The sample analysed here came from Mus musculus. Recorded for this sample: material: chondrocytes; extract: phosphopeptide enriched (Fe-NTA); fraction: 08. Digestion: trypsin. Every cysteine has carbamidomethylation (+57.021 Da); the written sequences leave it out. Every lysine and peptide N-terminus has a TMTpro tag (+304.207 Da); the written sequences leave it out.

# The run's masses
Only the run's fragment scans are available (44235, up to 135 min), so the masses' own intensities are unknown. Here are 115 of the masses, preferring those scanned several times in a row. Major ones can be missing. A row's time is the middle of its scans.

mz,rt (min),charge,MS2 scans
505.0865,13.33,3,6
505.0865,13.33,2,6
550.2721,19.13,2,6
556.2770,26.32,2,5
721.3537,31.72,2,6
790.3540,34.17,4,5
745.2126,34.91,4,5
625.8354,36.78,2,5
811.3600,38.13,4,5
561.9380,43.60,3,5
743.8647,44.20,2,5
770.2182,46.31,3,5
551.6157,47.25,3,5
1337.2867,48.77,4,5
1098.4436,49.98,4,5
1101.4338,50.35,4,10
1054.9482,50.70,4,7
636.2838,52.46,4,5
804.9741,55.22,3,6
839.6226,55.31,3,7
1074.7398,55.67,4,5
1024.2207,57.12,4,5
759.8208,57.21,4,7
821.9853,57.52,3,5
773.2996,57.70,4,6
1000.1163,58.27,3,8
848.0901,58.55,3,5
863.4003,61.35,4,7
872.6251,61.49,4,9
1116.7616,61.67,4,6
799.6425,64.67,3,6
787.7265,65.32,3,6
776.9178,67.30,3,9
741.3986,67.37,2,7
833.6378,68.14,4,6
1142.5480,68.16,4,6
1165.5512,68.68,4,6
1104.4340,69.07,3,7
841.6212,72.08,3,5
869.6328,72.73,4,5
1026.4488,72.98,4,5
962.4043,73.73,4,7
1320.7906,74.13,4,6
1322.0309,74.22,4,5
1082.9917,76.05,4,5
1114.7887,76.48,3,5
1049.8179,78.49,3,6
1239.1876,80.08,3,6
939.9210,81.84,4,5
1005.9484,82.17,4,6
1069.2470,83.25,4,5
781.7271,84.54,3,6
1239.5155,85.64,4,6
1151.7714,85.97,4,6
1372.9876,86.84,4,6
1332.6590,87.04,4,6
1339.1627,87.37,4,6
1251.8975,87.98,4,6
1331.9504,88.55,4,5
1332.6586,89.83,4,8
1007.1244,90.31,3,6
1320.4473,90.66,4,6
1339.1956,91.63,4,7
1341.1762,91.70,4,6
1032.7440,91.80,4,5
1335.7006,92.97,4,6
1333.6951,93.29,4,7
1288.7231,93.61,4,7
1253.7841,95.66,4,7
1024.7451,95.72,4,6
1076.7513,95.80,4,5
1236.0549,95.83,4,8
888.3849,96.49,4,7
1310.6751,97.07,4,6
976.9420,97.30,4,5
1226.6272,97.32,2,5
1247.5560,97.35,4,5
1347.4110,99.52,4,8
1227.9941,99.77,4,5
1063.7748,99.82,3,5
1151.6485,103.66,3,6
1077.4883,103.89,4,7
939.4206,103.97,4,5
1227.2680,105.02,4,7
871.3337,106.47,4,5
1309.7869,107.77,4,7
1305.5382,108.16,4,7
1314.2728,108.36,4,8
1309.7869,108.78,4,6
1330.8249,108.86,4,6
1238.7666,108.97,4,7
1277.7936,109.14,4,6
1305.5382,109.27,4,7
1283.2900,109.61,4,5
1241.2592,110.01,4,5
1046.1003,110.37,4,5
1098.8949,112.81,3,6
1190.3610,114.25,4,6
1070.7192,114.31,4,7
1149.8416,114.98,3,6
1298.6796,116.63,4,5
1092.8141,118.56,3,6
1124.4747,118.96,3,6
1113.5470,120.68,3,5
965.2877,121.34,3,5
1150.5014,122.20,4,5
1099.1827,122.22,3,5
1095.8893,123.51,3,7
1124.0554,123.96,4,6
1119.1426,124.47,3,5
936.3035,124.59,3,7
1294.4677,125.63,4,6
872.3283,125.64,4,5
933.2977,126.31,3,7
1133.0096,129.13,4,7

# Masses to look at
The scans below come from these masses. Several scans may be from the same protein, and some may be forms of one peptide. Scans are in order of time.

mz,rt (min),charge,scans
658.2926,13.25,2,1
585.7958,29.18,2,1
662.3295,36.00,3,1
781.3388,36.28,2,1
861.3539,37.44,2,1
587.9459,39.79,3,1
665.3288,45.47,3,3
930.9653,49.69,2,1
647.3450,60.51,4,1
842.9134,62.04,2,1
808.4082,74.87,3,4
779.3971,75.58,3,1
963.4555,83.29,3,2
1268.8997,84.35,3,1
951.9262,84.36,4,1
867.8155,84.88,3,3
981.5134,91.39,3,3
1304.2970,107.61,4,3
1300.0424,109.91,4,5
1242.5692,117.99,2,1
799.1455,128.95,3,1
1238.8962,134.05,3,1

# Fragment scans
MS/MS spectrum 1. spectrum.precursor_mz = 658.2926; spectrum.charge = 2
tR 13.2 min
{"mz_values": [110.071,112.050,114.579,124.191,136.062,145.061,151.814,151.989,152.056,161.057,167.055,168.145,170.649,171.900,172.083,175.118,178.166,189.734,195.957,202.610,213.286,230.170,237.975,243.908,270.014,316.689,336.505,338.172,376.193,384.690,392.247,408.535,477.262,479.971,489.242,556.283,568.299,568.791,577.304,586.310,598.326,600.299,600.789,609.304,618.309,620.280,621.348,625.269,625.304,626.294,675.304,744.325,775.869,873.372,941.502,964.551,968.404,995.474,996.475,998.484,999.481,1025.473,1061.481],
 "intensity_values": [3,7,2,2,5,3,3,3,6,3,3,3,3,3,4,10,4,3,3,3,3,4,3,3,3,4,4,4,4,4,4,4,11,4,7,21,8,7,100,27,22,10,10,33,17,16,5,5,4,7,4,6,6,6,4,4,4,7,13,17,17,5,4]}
Peak assignments:
| m/z | ion |
|---|---|
| 175.118 | y1 |
| 376.193 | y3 |
| 620.280 | y5 |
| 392.247 | b1 |
| 556.283 | y5-CH4SO |
| 598.326 | b3-H3PO4 |
| 609.304 | precursor-H3PO4^2+ |
| 626.294 | precursor-CH4SO^2+ |
| 110.071 | H immonium |
ID: SHS[Phospho]PM[Oxidation]SNR
Estimated probability: 95%
From: Transformer-2 protein homolog alpha (Tra2a, Q6PFR5)

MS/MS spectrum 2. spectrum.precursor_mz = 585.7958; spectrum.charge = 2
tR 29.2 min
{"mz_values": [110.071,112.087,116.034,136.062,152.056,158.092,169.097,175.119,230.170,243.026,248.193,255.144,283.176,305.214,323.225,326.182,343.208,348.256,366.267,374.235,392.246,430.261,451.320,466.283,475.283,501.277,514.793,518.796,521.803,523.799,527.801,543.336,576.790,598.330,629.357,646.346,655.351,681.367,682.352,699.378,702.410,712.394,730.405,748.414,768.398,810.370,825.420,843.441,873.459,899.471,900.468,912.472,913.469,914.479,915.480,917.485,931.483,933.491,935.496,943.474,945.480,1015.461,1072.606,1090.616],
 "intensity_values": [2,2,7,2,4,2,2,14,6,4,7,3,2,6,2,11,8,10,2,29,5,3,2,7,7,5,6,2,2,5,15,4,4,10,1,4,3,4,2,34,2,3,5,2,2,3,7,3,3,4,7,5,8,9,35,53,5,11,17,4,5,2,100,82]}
Peak assignments:
| m/z | ion |
|---|---|
| 175.119 | y1 |
| 343.208 | y3 |
| 501.277 | y5 |
| 699.378 | y7 |
| 158.092 | y1-NH3 |
| 326.182 | y3-NH3 |
| 681.367 | y7-H2O |
| 682.352 | y7-NH3 |
| 629.357 | b4-H3PO4 |
| 730.405 | b5-H3PO4 |
| 810.370 | b5-H2O |
| 576.790 | precursor-H2O^2+ |
| 112.087 | R-NH3 immonium |
| 305.214 | intact tag |
ID: S[Phospho]PTGTPAR
Estimated probability: 90%
From: Transformer-2 protein homolog alpha (Tra2a, Q6PFR5)

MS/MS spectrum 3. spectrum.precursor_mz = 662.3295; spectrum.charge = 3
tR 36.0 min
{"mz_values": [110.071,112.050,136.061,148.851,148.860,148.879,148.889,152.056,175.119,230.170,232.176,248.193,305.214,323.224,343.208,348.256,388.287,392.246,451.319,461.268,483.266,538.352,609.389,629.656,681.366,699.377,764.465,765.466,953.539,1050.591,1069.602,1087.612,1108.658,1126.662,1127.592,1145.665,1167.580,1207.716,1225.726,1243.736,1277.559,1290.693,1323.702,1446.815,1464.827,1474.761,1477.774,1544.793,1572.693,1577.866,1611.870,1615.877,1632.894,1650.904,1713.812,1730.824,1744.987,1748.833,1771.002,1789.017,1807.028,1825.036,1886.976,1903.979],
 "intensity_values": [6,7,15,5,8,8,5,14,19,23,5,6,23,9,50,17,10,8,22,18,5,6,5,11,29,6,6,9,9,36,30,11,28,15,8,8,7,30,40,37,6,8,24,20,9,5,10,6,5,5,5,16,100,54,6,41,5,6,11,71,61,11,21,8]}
Peak assignments:
| m/z | ion |
|---|---|
| 175.119 | y1 |
| 343.208 | y3 |
| 392.246 | b1 |
| 483.266 | y5-H3PO4 |
| 681.366 | y7-H3PO4 |
| 1108.658 | b5-H3PO4 |
| 1544.793 | b9-H3PO4 |
| 305.214 | intact tag |
ID: SQSKS[Phospho]PTGT[Phospho]PAR
Estimated probability: 60%
Other contenders: SQS[Phospho]KSPTGT[Phospho]PAR (prob. 15%); SQSKS[Phospho]PT[Phospho]GTPAR (prob. 5%)
From: Transformer-2 protein homolog alpha (Tra2a, Q6PFR5)

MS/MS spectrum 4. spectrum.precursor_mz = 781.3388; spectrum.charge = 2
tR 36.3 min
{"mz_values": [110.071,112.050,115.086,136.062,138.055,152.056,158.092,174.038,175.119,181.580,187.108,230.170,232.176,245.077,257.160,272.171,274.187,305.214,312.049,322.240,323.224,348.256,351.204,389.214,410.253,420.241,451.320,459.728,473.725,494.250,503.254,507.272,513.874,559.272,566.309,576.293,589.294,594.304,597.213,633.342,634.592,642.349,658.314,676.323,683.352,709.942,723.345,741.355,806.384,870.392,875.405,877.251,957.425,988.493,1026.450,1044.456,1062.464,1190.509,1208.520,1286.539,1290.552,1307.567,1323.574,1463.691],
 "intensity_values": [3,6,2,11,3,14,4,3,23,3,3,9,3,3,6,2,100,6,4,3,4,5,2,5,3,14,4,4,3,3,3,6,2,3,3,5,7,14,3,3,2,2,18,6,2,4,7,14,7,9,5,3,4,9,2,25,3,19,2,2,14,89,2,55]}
Peak assignments:
| m/z | ion |
|---|---|
| 175.119 | y1 |
| 274.187 | y2 |
| 389.214 | y3 |
| 589.294 | y5 |
| 420.241 | b1 |
| 507.272 | b2 |
| 594.304 | b3 |
| 806.384 | b5 |
| 158.092 | y1-NH3 |
| 257.160 | y2-NH3 |
| 658.314 | y6-H3PO4 |
| 870.392 | y8-H3PO4 |
| 957.425 | y9-H3PO4 |
| 1044.456 | y10-H3PO4 |
| 576.293 | b3-H2O |
| 875.405 | b6-H3PO4 |
| 1190.509 | b9-H3PO4 |
| 566.309 | a3 |
| 245.077 | int(ED) |
| 305.214 | intact tag |
ID: DSSPDS[Phospho]AEDVR
Estimated probability: 99%
From: Alpha-2-HS-glycoprotein (AHSG, P12763, Bos taurus), a common contaminant

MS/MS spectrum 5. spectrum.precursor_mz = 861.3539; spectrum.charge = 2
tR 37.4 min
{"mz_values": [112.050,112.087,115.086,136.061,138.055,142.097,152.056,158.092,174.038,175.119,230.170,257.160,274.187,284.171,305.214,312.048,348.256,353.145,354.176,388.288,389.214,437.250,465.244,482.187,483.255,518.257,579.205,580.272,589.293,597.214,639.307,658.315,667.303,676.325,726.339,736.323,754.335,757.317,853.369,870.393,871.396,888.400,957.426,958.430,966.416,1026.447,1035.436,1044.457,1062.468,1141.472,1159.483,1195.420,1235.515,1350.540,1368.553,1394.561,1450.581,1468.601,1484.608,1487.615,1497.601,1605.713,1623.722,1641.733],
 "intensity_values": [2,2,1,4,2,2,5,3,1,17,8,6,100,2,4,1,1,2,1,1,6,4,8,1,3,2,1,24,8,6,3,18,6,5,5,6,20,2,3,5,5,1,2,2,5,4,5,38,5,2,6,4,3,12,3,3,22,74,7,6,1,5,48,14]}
Relative to scan 4, this peptide measures about 160.03 Da heavier. The peaks in common include that scan's y1, y2, y3 and y5. Moved by the same mass: scan 4's b1 to 580.272 (b2 here), b2 to 667.303 (b3 here), b3 to 754.335 (b4 here), b5 to 966.416 (b6 here).
Peak assignments:
| m/z | ion |
|---|---|
| 175.119 | y1 |
| 274.187 | y2 |
| 389.214 | y3 |
| 518.257 | y4 |
| 589.293 | y5 |
| 465.244 | b1 |
| 580.272 | b2 |
| 667.303 | b3 |
| 754.335 | b4 |
| 966.416 | b6 |
| 158.092 | y1-NH3 |
| 257.160 | y2-NH3 |
| 658.315 | y6-H3PO4 |
| 870.393 | y8-H3PO4 |
| 957.426 | y9-H3PO4 |
| 1044.457 | y10-H3PO4 |
| 1159.483 | y11-H3PO4 |
| 736.323 | b4-H2O |
| 1035.436 | b7-H3PO4 |
| 1235.515 | b9-H3PO4 |
| 1350.540 | b10-H3PO4 |
| 437.250 | a1 |
| 639.307 | a3 |
| 726.339 | a4 |
| 112.087 | R-NH3 immonium |
| 305.214 | intact tag |
| 871.396 | y8-H3PO4 isotope |
| 958.430 | y9-H3PO4 isotope |
ID: CDSSPDS[Phospho]AEDVR
Estimated probability: 98%
From: Alpha-2-HS-glycoprotein (AHSG, P12763, Bos taurus), a common contaminant

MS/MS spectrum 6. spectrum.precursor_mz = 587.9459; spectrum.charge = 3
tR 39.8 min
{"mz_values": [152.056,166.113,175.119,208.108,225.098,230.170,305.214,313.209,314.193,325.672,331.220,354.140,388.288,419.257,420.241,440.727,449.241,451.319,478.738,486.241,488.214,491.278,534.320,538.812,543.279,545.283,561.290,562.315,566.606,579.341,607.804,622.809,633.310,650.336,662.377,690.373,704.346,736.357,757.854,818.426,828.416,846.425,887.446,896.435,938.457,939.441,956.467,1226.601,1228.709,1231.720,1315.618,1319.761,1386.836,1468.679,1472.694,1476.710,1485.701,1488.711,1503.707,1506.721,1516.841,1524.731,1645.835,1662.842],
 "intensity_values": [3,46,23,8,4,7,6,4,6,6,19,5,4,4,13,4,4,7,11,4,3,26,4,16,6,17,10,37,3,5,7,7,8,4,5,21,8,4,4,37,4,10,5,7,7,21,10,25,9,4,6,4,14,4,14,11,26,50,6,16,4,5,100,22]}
Peak assignments:
| m/z | ion |
|---|---|
| 175.119 | y1 |
| 331.220 | y2 |
| 166.113 | y2^2+ |
| 650.336 | y5 |
| 325.672 | y5^2+ |
| 818.426 | y7 |
| 420.241 | b1 |
| 491.278 | b2 |
| 562.315 | b3 |
| 690.373 | b4 |
| 313.209 | y2-H2O |
| 314.193 | y2-NH3 |
| 486.241 | y4-NH3 |
| 633.310 | y5-NH3 |
| 704.346 | y6-NH3 |
| 887.446 | y8-H3PO4 |
| 622.809 | y12-H3PO4^2+ |
| 846.425 | b6-H3PO4 |
| 534.320 | a3 |
| 662.377 | a4 |
| 488.214 | int(PAFGD) |
| 305.214 | intact tag |
ID: DAAQSS[Phospho]PAFGDRR
Estimated probability: 90%
Other contenders: DAAQS[Phospho]SPAFGDRR (prob. 5%)
From: Delta-aminolevulinic acid dehydratase (Alad, P10518)

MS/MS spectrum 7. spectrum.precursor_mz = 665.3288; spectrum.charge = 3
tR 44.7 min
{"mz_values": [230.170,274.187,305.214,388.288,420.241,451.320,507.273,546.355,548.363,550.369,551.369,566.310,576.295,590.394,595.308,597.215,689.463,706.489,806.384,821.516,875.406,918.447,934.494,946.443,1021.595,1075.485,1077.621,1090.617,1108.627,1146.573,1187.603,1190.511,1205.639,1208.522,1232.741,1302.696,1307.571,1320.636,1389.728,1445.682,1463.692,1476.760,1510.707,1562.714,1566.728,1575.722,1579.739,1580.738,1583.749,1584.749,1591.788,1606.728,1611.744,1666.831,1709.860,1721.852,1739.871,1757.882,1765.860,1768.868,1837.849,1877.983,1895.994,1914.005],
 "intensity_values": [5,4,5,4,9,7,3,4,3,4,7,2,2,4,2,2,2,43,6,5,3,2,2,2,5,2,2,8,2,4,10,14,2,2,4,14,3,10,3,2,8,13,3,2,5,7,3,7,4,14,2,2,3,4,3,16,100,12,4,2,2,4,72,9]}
Against scan 4, this peptide measures about 432.30 Da heavier. Recurring here: scan 4's b1, b2 and b5. Shifted by that mass: that scan's y2 to 706.489 (y3 here), y3 to 821.516 (y4 here), y5 to 1021.595 (y6 here).
Peak assignments:
| m/z | ion |
|---|---|
| 451.320 | y1 |
| 706.489 | y3 |
| 821.516 | y4 |
| 1021.595 | y6 |
| 420.241 | b1 |
| 507.273 | b2 |
| 806.384 | b5 |
| 590.394 | y2-NH3 |
| 689.463 | y3-NH3 |
| 1090.617 | y7-H3PO4 |
| 1205.639 | y8-H3PO4 |
| 1302.696 | y9-H3PO4 |
| 1389.728 | y10-H3PO4 |
| 1476.760 | y11-H3PO4 |
| 576.295 | b3-H2O |
| 875.406 | b6-H3PO4 |
| 946.443 | b7-H3PO4 |
| 1075.485 | b8-H3PO4 |
| 1190.511 | b9-H3PO4 |
| 1445.682 | b11-H3PO4 |
| 566.310 | a3 |
| 305.214 | intact tag |
ID: DSSPDS[Phospho]AEDVRK
Estimated probability: 90%
Other contenders: DSS[Phospho]PDSAEDVRK (prob. 10%)
From: Alpha-2-HS-glycoprotein (AHSG, P12763, Bos taurus), a common contaminant

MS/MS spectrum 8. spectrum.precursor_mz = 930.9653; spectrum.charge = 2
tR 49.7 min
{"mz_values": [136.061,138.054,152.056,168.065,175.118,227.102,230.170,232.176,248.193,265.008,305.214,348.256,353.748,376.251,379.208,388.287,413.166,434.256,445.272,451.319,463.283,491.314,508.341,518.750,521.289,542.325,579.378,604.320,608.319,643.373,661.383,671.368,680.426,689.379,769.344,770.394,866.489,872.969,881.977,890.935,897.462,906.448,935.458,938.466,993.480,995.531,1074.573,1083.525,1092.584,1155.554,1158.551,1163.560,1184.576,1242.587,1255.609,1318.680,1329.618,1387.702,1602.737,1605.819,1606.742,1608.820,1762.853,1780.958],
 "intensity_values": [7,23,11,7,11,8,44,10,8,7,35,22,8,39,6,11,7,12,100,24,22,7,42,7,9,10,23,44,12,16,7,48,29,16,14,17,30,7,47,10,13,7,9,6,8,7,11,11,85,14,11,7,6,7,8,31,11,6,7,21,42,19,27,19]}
Peak assignments:
| m/z | ion |
|---|---|
| 451.319 | y1 |
| 508.341 | y2 |
| 579.378 | y3 |
| 680.426 | y4 |
| 866.489 | y6 |
| 995.531 | y7 |
| 1092.584 | y8 |
| 1318.680 | y10 |
| 376.251 | b1 |
| 769.344 | b4 |
| 491.314 | y2-NH3 |
| 1074.573 | y8-H2O |
| 1387.702 | y11-H3PO4 |
| 445.272 | b2-H3PO4 |
| 542.325 | b3-H3PO4 |
| 671.368 | b4-H3PO4 |
| 897.462 | b6-H3PO4 |
| 1083.525 | b8-H3PO4 |
| 1184.576 | b9-H3PO4 |
| 1255.609 | b10-H3PO4 |
| 348.256 | a1 |
| 881.977 | precursor-H3PO4^2+ |
| 227.102 | int(PE) |
| 413.166 | int(EPEG) |
| 305.214 | intact tag |
ID: AS[Phospho]PEPEGETAGK
Estimated probability: 99%
From: Interferon regulatory factor 2-binding protein 1 (Irf2bp1, Q8R3Y8)

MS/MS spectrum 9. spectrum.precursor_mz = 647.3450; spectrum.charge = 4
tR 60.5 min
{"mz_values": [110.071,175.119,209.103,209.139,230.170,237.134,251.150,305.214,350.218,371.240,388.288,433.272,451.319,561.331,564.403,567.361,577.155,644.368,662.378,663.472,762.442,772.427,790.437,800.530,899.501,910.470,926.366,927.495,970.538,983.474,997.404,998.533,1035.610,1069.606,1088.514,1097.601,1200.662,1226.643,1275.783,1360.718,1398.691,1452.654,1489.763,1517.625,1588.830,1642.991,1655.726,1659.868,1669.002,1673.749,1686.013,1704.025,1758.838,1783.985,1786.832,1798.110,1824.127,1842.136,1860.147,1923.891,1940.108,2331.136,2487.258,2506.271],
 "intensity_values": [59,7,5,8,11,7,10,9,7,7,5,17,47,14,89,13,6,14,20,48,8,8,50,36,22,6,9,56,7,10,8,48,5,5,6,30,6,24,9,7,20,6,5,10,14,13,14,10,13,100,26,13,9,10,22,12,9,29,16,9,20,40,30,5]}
Peak assignments:
| m/z | ion |
|---|---|
| 451.319 | y1 |
| 564.403 | y2 |
| 663.472 | y3 |
| 800.530 | y4 |
| 1360.718 | y9 |
| 1489.763 | y10 |
| 1588.830 | y11 |
| 1659.868 | y12 |
| 433.272 | b1 |
| 561.331 | b2 |
| 662.378 | b3 |
| 790.437 | b4 |
| 927.495 | b5 |
| 998.533 | b6 |
| 1097.601 | b7 |
| 1226.643 | b8 |
| 1398.691 | b10 |
| 1673.749 | b12 |
| 1786.832 | b13 |
| 1923.891 | b14 |
| 644.368 | b3-H2O |
| 772.427 | b4-H2O |
| 910.470 | b5-NH3 |
| 1655.726 | b12-H2O |
| 762.442 | a4 |
| 899.501 | a5 |
| 970.538 | a6 |
| 1069.606 | a7 |
| 1758.838 | a13 |
| 209.103 | int(HA) |
| 209.139 | int(HV-CO) |
| 237.134 | int(HV) |
| 251.150 | int(IH) |
| 350.218 | int(IHV) |
| 110.071 | H immonium |
| 305.214 | intact tag |
ID: QQTQHAVEGDCDIHVLK
Estimated probability: 99%
From: Alpha-2-HS-glycoprotein (AHSG, P12763, Bos taurus), a common contaminant

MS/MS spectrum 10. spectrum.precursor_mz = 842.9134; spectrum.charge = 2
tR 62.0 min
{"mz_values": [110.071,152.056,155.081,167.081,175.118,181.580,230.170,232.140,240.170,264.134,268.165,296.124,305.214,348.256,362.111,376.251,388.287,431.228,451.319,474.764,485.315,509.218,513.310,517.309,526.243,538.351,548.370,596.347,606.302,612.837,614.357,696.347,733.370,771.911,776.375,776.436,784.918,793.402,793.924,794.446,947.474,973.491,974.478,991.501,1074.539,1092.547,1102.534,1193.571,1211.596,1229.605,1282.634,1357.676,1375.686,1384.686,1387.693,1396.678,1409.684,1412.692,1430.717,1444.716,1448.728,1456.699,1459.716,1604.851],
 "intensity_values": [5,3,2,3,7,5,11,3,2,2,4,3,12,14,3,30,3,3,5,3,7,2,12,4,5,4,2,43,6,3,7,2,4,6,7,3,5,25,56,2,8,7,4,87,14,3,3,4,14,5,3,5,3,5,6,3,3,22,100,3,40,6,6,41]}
Peak assignments:
| m/z | ion |
|---|---|
| 175.118 | y1 |
| 232.140 | y2 |
| 526.243 | y4 |
| 696.347 | y6 |
| 793.402 | y7 |
| 991.501 | y9 |
| 376.251 | b1 |
| 513.310 | b2 |
| 509.218 | y4-NH3 |
| 776.375 | y7-NH3 |
| 973.491 | y9-H2O |
| 974.478 | y9-NH3 |
| 1074.539 | y10-H3PO4 |
| 1211.596 | y11-H3PO4 |
| 606.302 | y11-H3PO4^2+ |
| 596.347 | b3-H3PO4 |
| 794.446 | b5-H3PO4 |
| 474.764 | b7-H3PO4^2+ |
| 612.837 | b9-H3PO4^2+ |
| 348.256 | a1 |
| 485.315 | a2 |
| 793.924 | precursor-H3PO4^2+ |
| 155.081 | int(PG) |
| 268.165 | int(PGI) |
| 431.228 | int(PGIY) |
| 110.071 | H immonium |
| 305.214 | intact tag |
ID: AHT[Phospho]PTPGIYMGR
Estimated probability: 98%
From: Transformer-2 protein homolog alpha (Tra2a, Q6PFR5)

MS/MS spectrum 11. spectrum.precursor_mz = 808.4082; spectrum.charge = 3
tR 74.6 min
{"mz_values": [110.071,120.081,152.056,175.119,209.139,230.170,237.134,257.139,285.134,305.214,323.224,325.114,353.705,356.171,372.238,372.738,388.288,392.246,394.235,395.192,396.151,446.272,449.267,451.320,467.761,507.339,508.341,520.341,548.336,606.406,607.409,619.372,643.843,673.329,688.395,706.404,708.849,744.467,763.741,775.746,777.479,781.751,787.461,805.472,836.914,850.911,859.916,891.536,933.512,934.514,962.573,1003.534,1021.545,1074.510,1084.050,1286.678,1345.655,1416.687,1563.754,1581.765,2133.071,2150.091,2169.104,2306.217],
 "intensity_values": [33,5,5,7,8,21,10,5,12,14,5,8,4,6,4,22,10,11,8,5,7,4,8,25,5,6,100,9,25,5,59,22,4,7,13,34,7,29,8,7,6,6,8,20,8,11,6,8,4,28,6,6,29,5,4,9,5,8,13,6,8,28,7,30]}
Peak assignments:
| m/z | ion |
|---|---|
| 451.320 | y1 |
| 508.341 | y2 |
| 607.409 | y3 |
| 744.467 | y4 |
| 372.738 | y4^2+ |
| 891.536 | y5 |
| 446.272 | y5^2+ |
| 962.573 | y6 |
| 392.246 | b1 |
| 449.267 | b2 |
| 548.336 | b3 |
| 619.372 | b4 |
| 706.404 | b5 |
| 805.472 | b6 |
| 934.514 | b7 |
| 1021.545 | b8 |
| 688.395 | b5-H2O |
| 787.461 | b6-H2O |
| 1003.534 | b8-H2O |
| 1581.765 | b14-H3PO4 |
| 859.916 | b15-H3PO4^2+ |
| 520.341 | a3 |
| 777.479 | a6 |
| 775.746 | precursor-H3PO4^3+ |
| 209.139 | int(HV-CO) |
| 237.134 | int(HV) |
| 257.139 | int(FH-CO) |
| 285.134 | int(FH) |
| 356.171 | int(AFH) |
| 110.071 | H immonium |
| 120.081 | F immonium |
| 305.214 | intact tag |
ID: SGVASVESSS[Phospho]GEAFHVGK
Estimated probability: 60%
Other contenders: SGVASVESS[Phospho]SGEAFHVGK (prob. 35%)
From: Alpha-2-HS-glycoprotein (AHSG, P12763, Bos taurus), a common contaminant

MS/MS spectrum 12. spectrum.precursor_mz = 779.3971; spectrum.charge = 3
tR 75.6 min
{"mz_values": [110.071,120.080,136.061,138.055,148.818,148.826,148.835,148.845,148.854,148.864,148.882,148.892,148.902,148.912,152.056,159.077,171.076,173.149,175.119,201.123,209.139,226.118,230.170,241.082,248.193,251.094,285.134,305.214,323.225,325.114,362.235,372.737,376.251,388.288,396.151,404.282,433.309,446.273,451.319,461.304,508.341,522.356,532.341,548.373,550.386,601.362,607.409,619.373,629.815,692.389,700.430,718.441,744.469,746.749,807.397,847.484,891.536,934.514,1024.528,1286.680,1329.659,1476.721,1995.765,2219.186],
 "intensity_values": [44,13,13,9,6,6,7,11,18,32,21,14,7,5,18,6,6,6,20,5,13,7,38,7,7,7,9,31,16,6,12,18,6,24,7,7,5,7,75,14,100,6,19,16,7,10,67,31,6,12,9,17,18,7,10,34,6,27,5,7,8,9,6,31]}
Peak assignments:
| m/z | ion |
|---|---|
| 451.319 | y1 |
| 508.341 | y2 |
| 607.409 | y3 |
| 744.469 | y4 |
| 372.737 | y4^2+ |
| 891.536 | y5 |
| 446.273 | y5^2+ |
| 362.235 | b1 |
| 461.304 | b2 |
| 532.341 | b3 |
| 619.373 | b4 |
| 718.441 | b5 |
| 847.484 | b6 |
| 934.514 | b7 |
| 601.362 | b4-H2O |
| 700.430 | b5-H2O |
| 433.309 | a2 |
| 159.077 | int(AS) |
| 285.134 | int(FH) |
| 110.071 | H immonium |
| 120.080 | F immonium |
| 305.214 | intact tag |
ID: GVASVESSS[Phospho]GEAFHVGK
Estimated probability: 50%
Other contenders: GVASVESS[Phospho]SGEAFHVGK (prob. 45%)
From: Alpha-2-HS-glycoprotein (AHSG, P12763, Bos taurus), a common contaminant

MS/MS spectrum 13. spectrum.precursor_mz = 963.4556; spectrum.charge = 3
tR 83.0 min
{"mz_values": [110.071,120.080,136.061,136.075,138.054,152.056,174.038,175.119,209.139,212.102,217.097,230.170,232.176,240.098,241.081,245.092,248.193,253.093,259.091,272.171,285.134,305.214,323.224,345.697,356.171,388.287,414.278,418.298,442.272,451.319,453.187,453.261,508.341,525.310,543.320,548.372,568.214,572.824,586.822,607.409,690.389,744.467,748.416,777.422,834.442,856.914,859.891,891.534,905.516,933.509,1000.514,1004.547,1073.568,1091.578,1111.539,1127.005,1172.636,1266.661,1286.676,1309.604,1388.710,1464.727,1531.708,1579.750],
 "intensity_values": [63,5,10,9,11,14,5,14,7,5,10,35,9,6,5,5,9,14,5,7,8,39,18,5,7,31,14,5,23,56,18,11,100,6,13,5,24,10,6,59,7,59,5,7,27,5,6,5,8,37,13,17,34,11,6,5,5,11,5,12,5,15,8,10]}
Peak assignments:
| m/z | ion |
|---|---|
| 451.319 | y1 |
| 508.341 | y2 |
| 607.409 | y3 |
| 744.467 | y4 |
| 891.534 | y5 |
| 442.272 | b1 |
| 543.320 | b2 |
| 690.389 | b3 |
| 345.697 | b3^2+ |
| 777.422 | b4 |
| 834.442 | b5 |
| 933.509 | b6 |
| 1004.547 | b7 |
| 1091.578 | b8 |
| 525.310 | b2-H2O |
| 1073.568 | b8-H2O |
| 1172.636 | b9-H2O |
| 586.822 | b9-H2O^2+ |
| 1388.710 | b11-H3PO4 |
| 414.278 | a1 |
| 905.516 | a6 |
| 285.134 | int(FH) |
| 356.171 | int(AFH) |
| 110.071 | H immonium |
| 120.080 | F immonium |
| 305.214 | intact tag |
ID: HTFSGVASVES[Phospho]S[Phospho]SGEAFHVGK
Estimated probability: 30%
Other contenders: HTFSGVASVES[Phospho]SS[Phospho]GEAFHVGK (prob. 25%); HTFSGVASVESS[Phospho]S[Phospho]GEAFHVGK (prob. 15%); HTFSGVAS[Phospho]VESS[Phospho]SGEAFHVGK (prob. 15%)
From: Alpha-2-HS-glycoprotein (AHSG, P12763, Bos taurus), a common contaminant

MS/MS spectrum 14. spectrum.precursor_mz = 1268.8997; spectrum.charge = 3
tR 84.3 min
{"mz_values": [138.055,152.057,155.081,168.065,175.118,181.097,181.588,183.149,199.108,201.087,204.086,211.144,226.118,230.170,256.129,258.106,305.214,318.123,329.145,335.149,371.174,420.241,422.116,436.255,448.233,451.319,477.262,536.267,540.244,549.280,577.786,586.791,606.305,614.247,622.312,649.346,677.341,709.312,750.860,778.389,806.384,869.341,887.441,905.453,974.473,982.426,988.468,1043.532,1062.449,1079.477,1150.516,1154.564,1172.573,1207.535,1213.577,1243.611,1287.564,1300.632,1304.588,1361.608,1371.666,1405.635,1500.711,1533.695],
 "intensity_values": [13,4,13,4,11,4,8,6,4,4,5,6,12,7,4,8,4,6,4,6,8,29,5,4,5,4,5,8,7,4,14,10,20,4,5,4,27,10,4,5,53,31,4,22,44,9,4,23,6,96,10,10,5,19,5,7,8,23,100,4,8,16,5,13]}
Peak assignments:
| m/z | ion |
|---|---|
| 175.118 | y1 |
| 335.149 | y2 |
| 448.233 | y3 |
| 549.280 | y4 |
| 709.312 | y5 |
| 869.341 | y6 |
| 982.426 | y7 |
| 1079.477 | y8 |
| 540.244 | y8^2+ |
| 1150.516 | y9 |
| 1207.535 | y10 |
| 1304.588 | y11 |
| 1405.635 | y12 |
| 1533.695 | y14 |
| 420.241 | b1 |
| 477.262 | b2 |
| 606.305 | b3 |
| 677.341 | b4 |
| 806.384 | b5 |
| 905.453 | b6 |
| 318.123 | y2-NH3 |
| 1062.449 | y8-NH3 |
| 1287.564 | y11-NH3 |
| 887.441 | b6-H2O |
| 974.473 | b7-H3PO4 |
| 1172.573 | b9-H3PO4 |
| 1243.611 | b10-H3PO4 |
| 1300.632 | b11-H3PO4 |
| 1371.666 | b12-H3PO4 |
| 1500.711 | b13-H3PO4 |
| 649.346 | a4 |
| 778.389 | a5 |
| 155.081 | int(PG) |
| 181.097 | int(PT-H2O) |
| 183.149 | int(PL-CO) |
| 199.108 | int(PT) |
| 201.087 | int(EA) |
| 211.144 | int(PL) |
| 226.118 | int(PGA) |
| 256.129 | int(TPG) |
| 258.106 | int(GEA) |
| 329.145 | int(AGAE) |
| 371.174 | int(PLC) |
| 422.116 | int(CCT) |
| 436.255 | int(PGAPL) |
| 305.214 | intact tag |
ID: N[Deamidated]GEAEVS[Phospho]PTAGAEAVSGGGSGTGATPGAPLCCTLCR
Estimated probability: 90%
From: Interferon regulatory factor 2-binding protein 1 (Irf2bp1, Q8R3Y8)

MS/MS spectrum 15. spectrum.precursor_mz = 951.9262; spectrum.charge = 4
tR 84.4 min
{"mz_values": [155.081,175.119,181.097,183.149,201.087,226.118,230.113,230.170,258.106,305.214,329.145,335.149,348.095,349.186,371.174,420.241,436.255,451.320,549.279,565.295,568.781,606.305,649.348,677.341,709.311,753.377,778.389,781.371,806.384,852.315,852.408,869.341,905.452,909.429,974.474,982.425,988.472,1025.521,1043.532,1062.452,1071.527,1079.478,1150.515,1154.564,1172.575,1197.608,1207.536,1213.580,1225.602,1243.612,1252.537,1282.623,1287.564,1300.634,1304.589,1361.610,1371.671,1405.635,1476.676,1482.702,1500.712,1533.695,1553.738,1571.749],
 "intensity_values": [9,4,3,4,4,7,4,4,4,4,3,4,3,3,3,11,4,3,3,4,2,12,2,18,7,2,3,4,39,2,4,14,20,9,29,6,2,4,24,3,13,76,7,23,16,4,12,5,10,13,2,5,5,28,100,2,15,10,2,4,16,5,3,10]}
Same neutral mass as scan 14, at another charge and at about the same time. A modification may sit on another residue here, which would move the fragments between the two sites. Recurring here: scan 14's y6, y7, y8, y9, y10, y11, y12 and y14.
Peak assignments:
| m/z | ion |
|---|---|
| 175.119 | y1 |
| 335.149 | y2 |
| 549.279 | y4 |
| 709.311 | y5 |
| 869.341 | y6 |
| 982.425 | y7 |
| 1079.478 | y8 |
| 1150.515 | y9 |
| 1207.536 | y10 |
| 1304.589 | y11 |
| 1405.635 | y12 |
| 1476.676 | y13 |
| 1533.695 | y14 |
| 420.241 | b1 |
| 606.305 | b3 |
| 677.341 | b4 |
| 806.384 | b5 |
| 905.452 | b6 |
| 852.315 | y6-NH3 |
| 1062.452 | y8-NH3 |
| 1287.564 | y11-NH3 |
| 974.474 | b7-H2O |
| 1071.527 | b8-H2O |
| 1172.575 | b9-H2O |
| 1243.612 | b10-H2O |
| 1300.634 | b11-H2O |
| 1371.671 | b12-H2O |
| 1500.712 | b13-H2O |
| 1571.749 | b14-H2O |
| 649.348 | a4 |
| 778.389 | a5 |
| 155.081 | int(PG) |
| 201.087 | int(EA) |
| 226.118 | int(PGA) |
| 230.113 | int(TAG) |
| 258.106 | int(GEA) |
| 329.145 | int(AGAE) |
| 371.174 | int(PLC) |
| 436.255 | int(PGAPL) |
| 305.214 | intact tag |
ID: N[Deamidated]GEAEVSPTAGAEAVSGGGS[Phospho]GTGATPGAPLCCTLCR
Estimated probability: 90%
From: Interferon regulatory factor 2-binding protein 1 (Irf2bp1, Q8R3Y8)

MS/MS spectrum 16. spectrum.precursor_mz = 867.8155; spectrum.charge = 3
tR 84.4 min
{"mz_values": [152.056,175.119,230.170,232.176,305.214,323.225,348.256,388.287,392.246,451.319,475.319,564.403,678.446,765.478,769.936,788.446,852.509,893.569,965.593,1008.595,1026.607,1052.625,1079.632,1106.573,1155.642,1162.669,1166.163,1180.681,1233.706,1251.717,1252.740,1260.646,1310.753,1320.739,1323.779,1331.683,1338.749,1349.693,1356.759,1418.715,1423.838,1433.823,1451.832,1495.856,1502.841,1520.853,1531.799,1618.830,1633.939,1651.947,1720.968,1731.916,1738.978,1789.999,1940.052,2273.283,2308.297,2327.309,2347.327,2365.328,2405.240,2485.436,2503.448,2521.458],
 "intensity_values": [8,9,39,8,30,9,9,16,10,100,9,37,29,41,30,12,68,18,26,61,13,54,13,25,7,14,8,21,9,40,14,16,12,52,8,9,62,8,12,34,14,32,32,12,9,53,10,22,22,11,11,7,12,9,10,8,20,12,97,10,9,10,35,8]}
Peak assignments:
| m/z | ion |
|---|---|
| 451.319 | y1 |
| 564.403 | y2 |
| 678.446 | y3 |
| 765.478 | y4 |
| 852.509 | y5 |
| 965.593 | y6 |
| 1052.625 | y7 |
| 1252.740 | y9 |
| 1323.779 | y10 |
| 1495.856 | y12 |
| 392.246 | b1 |
| 1106.573 | b4 |
| 1349.693 | b7 |
| 893.569 | b3-H3PO4 |
| 1008.595 | b4-H3PO4 |
| 1079.632 | b5-H3PO4 |
| 1180.681 | b6-H3PO4 |
| 1260.646 | b6-H2O |
| 1251.717 | b7-H3PO4 |
| 1331.683 | b7-H2O |
| 1338.749 | b8-H3PO4 |
| 1418.715 | b8-H2O |
| 1451.832 | b9-H3PO4 |
| 1531.799 | b9-H2O |
| 1618.830 | b10-H2O |
| 769.936 | b10-H3PO4^2+ |
| 1651.947 | b11-H3PO4 |
| 1731.916 | b11-H2O |
| 1738.978 | b12-H3PO4 |
| 1940.052 | b14-H3PO4 |
| 305.214 | intact tag |
ID: SKS[Phospho]DATASISLSSNLK
Estimated probability: 95%
From: Phosphatidylinositol 4-kinase beta (Pi4kb, Q8BKC8)

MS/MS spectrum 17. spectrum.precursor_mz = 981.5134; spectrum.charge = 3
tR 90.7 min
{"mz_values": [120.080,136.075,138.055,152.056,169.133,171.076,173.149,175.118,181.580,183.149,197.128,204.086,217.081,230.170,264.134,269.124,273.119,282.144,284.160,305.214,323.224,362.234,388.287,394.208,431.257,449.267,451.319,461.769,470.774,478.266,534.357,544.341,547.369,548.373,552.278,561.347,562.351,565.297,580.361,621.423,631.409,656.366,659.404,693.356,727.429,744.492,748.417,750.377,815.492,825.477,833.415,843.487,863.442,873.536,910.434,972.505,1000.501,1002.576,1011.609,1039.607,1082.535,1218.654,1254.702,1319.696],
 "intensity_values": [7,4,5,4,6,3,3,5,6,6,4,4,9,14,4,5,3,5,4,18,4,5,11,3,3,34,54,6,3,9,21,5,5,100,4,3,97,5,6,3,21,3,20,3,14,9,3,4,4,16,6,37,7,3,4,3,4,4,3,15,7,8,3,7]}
Peak assignments:
| m/z | ion |
|---|---|
| 451.319 | y1 |
| 548.373 | y2 |
| 362.234 | b1 |
| 449.267 | b2 |
| 562.351 | b3 |
| 659.404 | b4 |
| 843.487 | b6 |
| 1039.607 | b8 |
| 1254.702 | b10 |
| 631.409 | y3-H3PO4 |
| 744.492 | y4-H3PO4 |
| 873.536 | y5-H3PO4 |
| 1002.576 | y6-H3PO4 |
| 1082.535 | y6-H2O |
| 1218.654 | y8-H3PO4 |
| 1319.696 | y9-H3PO4 |
| 431.257 | b2-H2O |
| 544.341 | b3-H2O |
| 825.477 | b6-H2O |
| 534.357 | a3 |
| 815.492 | a6 |
| 1011.609 | a8 |
| 169.133 | int(PV-CO) |
| 197.128 | int(PV) |
| 217.081 | int(SE) |
| 264.134 | int(PPS-H2O) |
| 273.119 | int(SQG) |
| 282.144 | int(PPS) |
| 284.160 | int(SPV) |
| 478.266 | int(PPSPV) |
| 565.297 | int(PPSPVS) |
| 305.214 | intact tag |
ID: GSLPPSPVSQGTLTSEEELT[Phospho]PK
Estimated probability: 99%
From: Inner centromere protein (Incenp, Q9WU62)

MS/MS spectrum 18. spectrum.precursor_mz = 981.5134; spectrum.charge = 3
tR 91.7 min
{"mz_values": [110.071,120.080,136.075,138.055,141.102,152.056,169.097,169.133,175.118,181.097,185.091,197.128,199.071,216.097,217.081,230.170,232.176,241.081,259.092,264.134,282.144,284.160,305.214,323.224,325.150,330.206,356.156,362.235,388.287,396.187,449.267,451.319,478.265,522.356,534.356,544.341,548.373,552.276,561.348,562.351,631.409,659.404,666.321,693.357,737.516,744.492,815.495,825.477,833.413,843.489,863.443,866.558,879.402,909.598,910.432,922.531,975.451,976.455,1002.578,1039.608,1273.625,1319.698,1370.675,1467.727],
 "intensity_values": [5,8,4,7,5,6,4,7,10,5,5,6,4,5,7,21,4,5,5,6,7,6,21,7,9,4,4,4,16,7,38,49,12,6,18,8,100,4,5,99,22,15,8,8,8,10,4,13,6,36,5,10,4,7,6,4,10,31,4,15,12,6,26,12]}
The same precursor as scan 17. Recurring here: that scan's b1, b2, b3, b4, b6, b8, y1 and y2.
Peak assignments:
| m/z | ion |
|---|---|
| 451.319 | y1 |
| 548.373 | y2 |
| 362.235 | b1 |
| 449.267 | b2 |
| 562.351 | b3 |
| 659.404 | b4 |
| 843.489 | b6 |
| 1039.608 | b8 |
| 631.409 | y3-H3PO4 |
| 744.492 | y4-H3PO4 |
| 1002.578 | y6-H3PO4 |
| 1319.698 | y9-H3PO4 |
| 544.341 | b3-H2O |
| 825.477 | b6-H2O |
| 922.531 | b7-H2O |
| 534.356 | a3 |
| 815.495 | a6 |
| 169.133 | int(PV-CO) |
| 185.091 | int(PS) |
| 197.128 | int(PV) |
| 199.071 | int(SE-H2O) |
| 216.097 | int(SQ) |
| 217.081 | int(SE) |
| 241.081 | int(EE-H2O) |
| 259.092 | int(EE) |
| 264.134 | int(PPS-H2O) |
| 282.144 | int(PPS) |
| 284.160 | int(SPV) |
| 478.265 | int(PPSPV) |
| 305.214 | intact tag |
ID: GSLPPSPVSQGTLTSEEELT[Phospho]PK
Estimated probability: 99%
From: Inner centromere protein (Incenp, Q9WU62)

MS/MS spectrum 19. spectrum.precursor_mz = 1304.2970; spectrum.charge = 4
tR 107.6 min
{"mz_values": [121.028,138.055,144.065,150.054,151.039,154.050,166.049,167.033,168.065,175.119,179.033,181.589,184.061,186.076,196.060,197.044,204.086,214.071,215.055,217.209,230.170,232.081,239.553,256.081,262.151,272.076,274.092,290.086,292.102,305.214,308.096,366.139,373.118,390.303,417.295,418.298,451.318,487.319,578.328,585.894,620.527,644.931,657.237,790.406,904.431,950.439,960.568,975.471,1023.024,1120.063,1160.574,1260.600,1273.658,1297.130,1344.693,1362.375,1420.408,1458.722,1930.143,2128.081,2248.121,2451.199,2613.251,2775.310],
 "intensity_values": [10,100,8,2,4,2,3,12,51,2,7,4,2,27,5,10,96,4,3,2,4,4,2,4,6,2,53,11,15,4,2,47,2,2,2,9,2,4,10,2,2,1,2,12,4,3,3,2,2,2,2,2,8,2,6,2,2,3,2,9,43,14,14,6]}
Peak assignments:
| m/z | ion |
|---|---|
| 175.119 | y1 |
| 262.151 | y2 |
| 418.298 | b1 |
| 578.328 | b2 |
| 790.406 | b4 |
| 950.439 | b5 |
| 1160.574 | b7 |
| 1273.658 | b8 |
| 1344.693 | b9 |
| 390.303 | a1 |
| 138.055 | ox HexNAc fragment |
| 144.065 | ox HexNAc fragment |
| 168.065 | ox HexNAc-2H2O |
| 186.076 | ox HexNAc-H2O |
| 204.086 | ox HexNAc |
| 274.092 | ox NeuAc-H2O |
| 290.086 | ox NeuGc-H2O |
| 292.102 | ox NeuAc |
| 308.096 | ox NeuGc |
| 366.139 | ox HexHexNAc |
| 657.237 | ox HexHexNAcNeuAc |
| 1023.024 | Y0^2+ |
| 2248.121 | Y1 |
| 2451.199 | Y2 |
| 2613.251 | Y3 |
| 2775.310 | Y4 |
| 373.118 | int(CPD) |
| 305.214 | intact tag |
ID: LCPDCPLLAPLN[Glycan:HexNAc5Hex6NeuAc3NeuGc1]DSR at M+1
Estimated probability: 90%
From: Alpha-2-HS-glycoprotein (AHSG, P12763, Bos taurus), a common contaminant

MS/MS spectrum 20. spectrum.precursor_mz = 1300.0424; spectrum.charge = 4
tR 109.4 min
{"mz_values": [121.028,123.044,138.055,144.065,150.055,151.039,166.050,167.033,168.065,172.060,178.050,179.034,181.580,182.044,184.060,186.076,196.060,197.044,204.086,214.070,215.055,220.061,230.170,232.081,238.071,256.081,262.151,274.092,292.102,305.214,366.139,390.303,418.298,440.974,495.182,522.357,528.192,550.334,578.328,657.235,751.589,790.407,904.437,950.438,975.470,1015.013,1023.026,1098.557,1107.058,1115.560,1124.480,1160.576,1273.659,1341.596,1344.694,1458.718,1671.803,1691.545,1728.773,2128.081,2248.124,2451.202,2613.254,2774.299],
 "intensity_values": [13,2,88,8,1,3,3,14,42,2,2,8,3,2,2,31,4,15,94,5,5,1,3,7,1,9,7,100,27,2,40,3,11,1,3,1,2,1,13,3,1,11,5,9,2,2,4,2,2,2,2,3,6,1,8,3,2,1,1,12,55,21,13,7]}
Peak assignments:
| m/z | ion |
|---|---|
| 262.151 | y2 |
| 418.298 | b1 |
| 578.328 | b2 |
| 790.407 | b4 |
| 950.438 | b5 |
| 1160.576 | b7 |
| 1273.659 | b8 |
| 1344.694 | b9 |
| 390.303 | a1 |
| 550.334 | a2 |
| 138.055 | ox HexNAc fragment |
| 144.065 | ox HexNAc fragment |
| 168.065 | ox HexNAc-2H2O |
| 186.076 | ox HexNAc-H2O |
| 204.086 | ox HexNAc |
| 274.092 | ox NeuAc-H2O |
| 292.102 | ox NeuAc |
| 366.139 | ox HexHexNAc |
| 528.192 | ox Hex2HexNAc |
| 657.235 | ox HexHexNAcNeuAc |
| 1023.026 | Y0^2+ |
| 2248.124 | Y1 |
| 2451.202 | Y2 |
| 2613.254 | Y3 |
| 305.214 | intact tag |
ID: LCPDCPLLAPLN[Glycan:HexNAc5Hex6NeuAc4]DSR
Estimated probability: 90%
From: Alpha-2-HS-glycoprotein (AHSG, P12763, Bos taurus), a common contaminant

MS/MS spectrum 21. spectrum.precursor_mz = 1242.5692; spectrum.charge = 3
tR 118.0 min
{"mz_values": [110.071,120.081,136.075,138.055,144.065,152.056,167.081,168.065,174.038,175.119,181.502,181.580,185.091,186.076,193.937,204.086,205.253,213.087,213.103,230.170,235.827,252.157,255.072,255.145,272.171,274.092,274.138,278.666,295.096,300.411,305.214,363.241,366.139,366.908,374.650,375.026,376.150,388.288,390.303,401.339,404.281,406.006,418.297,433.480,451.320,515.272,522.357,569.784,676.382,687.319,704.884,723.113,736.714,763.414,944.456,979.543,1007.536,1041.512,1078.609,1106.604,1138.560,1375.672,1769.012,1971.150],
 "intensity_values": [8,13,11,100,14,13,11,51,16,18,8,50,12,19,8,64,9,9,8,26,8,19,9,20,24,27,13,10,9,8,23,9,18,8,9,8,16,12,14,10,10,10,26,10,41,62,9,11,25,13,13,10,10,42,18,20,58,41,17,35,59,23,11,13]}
Peak assignments:
| m/z | ion |
|---|---|
| 175.119 | y1 |
| 272.171 | y2 |
| 515.272 | y4 |
| 687.319 | y6 |
| 944.456 | y9 |
| 1041.512 | y10 |
| 1138.560 | y11 |
| 569.784 | y11^2+ |
| 418.297 | b1 |
| 676.382 | b3 |
| 763.414 | b4 |
| 1007.536 | b6 |
| 1106.604 | b7 |
| 255.145 | y2-NH3 |
| 1375.672 | y14-H3PO4 |
| 390.303 | a1 |
| 979.543 | a6 |
| 1078.609 | a7 |
| 376.150 | int(PYD) |
| 120.081 | F immonium |
| 136.075 | Y immonium |
| 305.214 | intact tag |
ID: LEESPFVPYDFM[Oxidation]NSSTSPAS[Phospho]PPGSIGDGWPR at M+1
Estimated probability: 80%
From: Trinucleotide repeat-containing gene 6A protein (Tnrc6a, Q3UHK8), if the peptide is right

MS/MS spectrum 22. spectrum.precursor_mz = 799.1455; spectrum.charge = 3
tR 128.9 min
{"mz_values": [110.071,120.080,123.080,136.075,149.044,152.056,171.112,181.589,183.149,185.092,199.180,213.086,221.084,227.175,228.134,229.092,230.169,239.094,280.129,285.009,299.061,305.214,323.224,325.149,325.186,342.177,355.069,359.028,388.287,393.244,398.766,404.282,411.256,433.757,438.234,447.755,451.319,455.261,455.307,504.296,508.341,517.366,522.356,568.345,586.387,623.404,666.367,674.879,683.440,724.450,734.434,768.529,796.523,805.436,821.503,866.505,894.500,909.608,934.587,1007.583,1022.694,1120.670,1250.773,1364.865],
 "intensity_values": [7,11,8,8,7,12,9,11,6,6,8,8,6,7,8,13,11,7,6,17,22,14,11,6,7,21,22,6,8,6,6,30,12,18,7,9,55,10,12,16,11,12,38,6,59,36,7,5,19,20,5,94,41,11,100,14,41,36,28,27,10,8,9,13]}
Peak assignments:
| m/z | ion |
|---|---|
| 451.319 | y1 |
| 522.356 | y2 |
| 623.404 | y3 |
| 724.450 | y4 |
| 821.503 | y5 |
| 411.256 | y5^2+ |
| 934.587 | y6 |
| 404.282 | b1 |
| 517.366 | b2 |
| 894.500 | b5 |
| 1007.583 | b6 |
| 1120.670 | b7 |
| 586.387 | b3-H3PO4 |
| 683.440 | b4-H3PO4 |
| 796.523 | b5-H3PO4 |
| 909.608 | b6-H3PO4 |
| 1022.694 | b7-H3PO4 |
| 1250.773 | b9-H3PO4 |
| 866.505 | a5 |
| 199.180 | int(IL-CO) |
| 227.175 | int(IL) |
| 228.134 | int(LN) |
| 229.092 | int(NN) |
| 342.177 | int(LNN) |
| 455.261 | int(LLNN) |
| 305.214 | intact tag |
ID: VLS[Phospho]PILLNNILPTTAK
Estimated probability: 99%
From: Inner centromere protein (Incenp, Q9WU62)

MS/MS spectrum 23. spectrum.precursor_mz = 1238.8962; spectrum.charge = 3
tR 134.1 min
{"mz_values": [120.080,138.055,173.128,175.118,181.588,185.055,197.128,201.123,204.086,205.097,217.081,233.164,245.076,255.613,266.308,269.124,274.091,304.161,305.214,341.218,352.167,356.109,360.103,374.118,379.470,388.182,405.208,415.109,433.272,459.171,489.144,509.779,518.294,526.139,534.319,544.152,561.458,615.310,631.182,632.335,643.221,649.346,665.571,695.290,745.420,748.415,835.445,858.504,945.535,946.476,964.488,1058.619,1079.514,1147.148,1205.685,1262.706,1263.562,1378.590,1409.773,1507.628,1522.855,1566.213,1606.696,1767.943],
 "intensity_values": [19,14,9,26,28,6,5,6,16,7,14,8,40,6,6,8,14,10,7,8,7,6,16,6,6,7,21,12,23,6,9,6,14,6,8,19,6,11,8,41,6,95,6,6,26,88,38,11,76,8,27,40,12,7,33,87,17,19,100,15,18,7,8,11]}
Peak assignments:
| m/z | ion |
|---|---|
| 175.118 | y1 |
| 304.161 | y2 |
| 405.208 | y3 |
| 518.294 | y4 |
| 632.335 | y5 |
| 745.420 | y6 |
| 858.504 | y7 |
| 945.535 | y8 |
| 1058.619 | y9 |
| 1205.685 | y10 |
| 1262.706 | y11 |
| 1409.773 | y12 |
| 1522.855 | y13 |
| 433.272 | b1 |
| 534.319 | b2 |
| 649.346 | b3 |
| 748.415 | b4 |
| 835.445 | b5 |
| 964.488 | b6 |
| 1079.514 | b7 |
| 388.182 | y3-NH3 |
| 615.310 | y5-NH3 |
| 946.476 | b6-H2O |
| 1263.562 | b9-H3PO4 |
| 1378.590 | b10-H3PO4 |
| 1507.628 | b11-H3PO4 |
| 1606.696 | b12-H3PO4 |
| 173.128 | int(IS-CO) |
| 201.123 | int(IS) |
| 205.097 | int(FG) |
| 217.081 | int(TD) |
| 245.076 | int(ED) |
| 341.218 | int(LLN) |
| 352.167 | int(FGF) |
| 356.109 | int(EDE-H2O) |
| 360.103 | int(DDE) |
| 374.118 | int(EDE) |
| 459.171 | int(DDEV) |
| 489.144 | int(DEDE) |
| 120.080 | F immonium |
| 305.214 | intact tag |
ID: QTDVSEDS[Phospho]DDEVDEDEIFGFISLLNLTER
Estimated probability: 99%
From: BRCA2 and CDKN1A-interacting protein (Bccip, Q9CWI3)

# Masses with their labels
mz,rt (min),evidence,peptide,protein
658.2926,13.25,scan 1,SHS[Phospho]PM[Oxidation]SNR,Tra2a
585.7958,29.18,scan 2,S[Phospho]PTGTPAR,Tra2a
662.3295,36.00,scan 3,SQSKS[Phospho]PTGT[Phospho]PAR (site uncertain),Tra2a
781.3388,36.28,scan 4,DSSPDS[Phospho]AEDVR,"AHSG of Bos taurus, a contaminant"
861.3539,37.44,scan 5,CDSSPDS[Phospho]AEDVR,"AHSG of Bos taurus, a contaminant"
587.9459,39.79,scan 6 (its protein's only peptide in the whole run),DAAQSS[Phospho]PAFGDRR (site uncertain),Alad (rests on one peptide)
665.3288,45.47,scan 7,DSSPDS[Phospho]AEDVRK (site uncertain),"AHSG of Bos taurus, a contaminant"
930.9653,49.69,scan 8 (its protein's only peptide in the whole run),AS[Phospho]PEPEGETAGK,Irf2bp1 (rests on one peptide)
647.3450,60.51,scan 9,QQTQHAVEGDCDIHVLK,"AHSG of Bos taurus, a contaminant"
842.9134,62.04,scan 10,AHT[Phospho]PTPGIYMGR,Tra2a
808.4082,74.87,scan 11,SGVASVESSS[Phospho]GEAFHVGK (site uncertain),"AHSG of Bos taurus, a contaminant"
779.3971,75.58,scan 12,GVASVESSS[Phospho]GEAFHVGK (site uncertain),"AHSG of Bos taurus, a contaminant"
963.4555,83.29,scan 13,HTFSGVASVES[Phospho]S[Phospho]SGEAFHVGK (site uncertain),"AHSG of Bos taurus, a contaminant"
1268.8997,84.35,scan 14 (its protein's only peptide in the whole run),N[Deamidated]GEAEVS[Phospho]PTAGAEAVSGGGSGTGATPGAPLCCTLCR,Irf2bp1 (rests on one peptide)
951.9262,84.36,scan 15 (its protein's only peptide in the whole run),N[Deamidated]GEAEVSPTAGAEAVSGGGS[Phospho]GTGATPGAPLCCTLCR,Irf2bp1 (rests on one peptide)
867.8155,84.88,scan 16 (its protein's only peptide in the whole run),SKS[Phospho]DATASISLSSNLK,Pi4kb (rests on one peptide)
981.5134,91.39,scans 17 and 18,GSLPPSPVSQGTLTSEEELT[Phospho]PK,Incenp
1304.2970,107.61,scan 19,LCPDCPLLAPLN[Glycan:HexNAc5Hex6NeuAc3NeuGc1]DSR at M+1,"AHSG of Bos taurus, a contaminant"
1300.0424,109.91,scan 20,LCPDCPLLAPLN[Glycan:HexNAc5Hex6NeuAc4]DSR,"AHSG of Bos taurus, a contaminant"
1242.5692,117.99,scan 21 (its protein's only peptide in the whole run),LEESPFVPYDFM[Oxidation]NSSTSPAS[Phospho]PPGSIGDGWPR at M+1 (uncertain),"Tnrc6a, if the peptide is right (rests on one peptide)"
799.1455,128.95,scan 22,VLS[Phospho]PILLNNILPTTAK,Incenp
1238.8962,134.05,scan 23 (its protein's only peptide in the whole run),QTDVSEDS[Phospho]DDEVDEDEIFGFISLLNLTER,Bccip (rests on one peptide)

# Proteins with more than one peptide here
- Scans 1, 2, 3 and 10: 4 peptides of Transformer-2 protein homolog alpha (Tra2a, Q6PFR5). These scans cover residues 16-27, 96-103 and 198-209 of its 281 residues.
- Scans 4, 5, 7, 9, 11, 12, 13, 19 and 20: 8 peptides of Alpha-2-HS-glycoprotein (AHSG, P12763, Bos taurus), a common contaminant. These scans cover residues 104-120, 132-159 and 313-333 of its 359 residues.
- Scans 8, 14 and 15: 2 peptides of Interferon regulatory factor 2-binding protein 1 (Irf2bp1, Q8R3Y8). These scans cover residues 383-394 and 472-507 of its 584 residues.
- Scans 17, 18 and 22: 2 peptides of Inner centromere protein (Incenp, Q9WU62). These scans cover residues 176-197 and 257-272 of its 880 residues.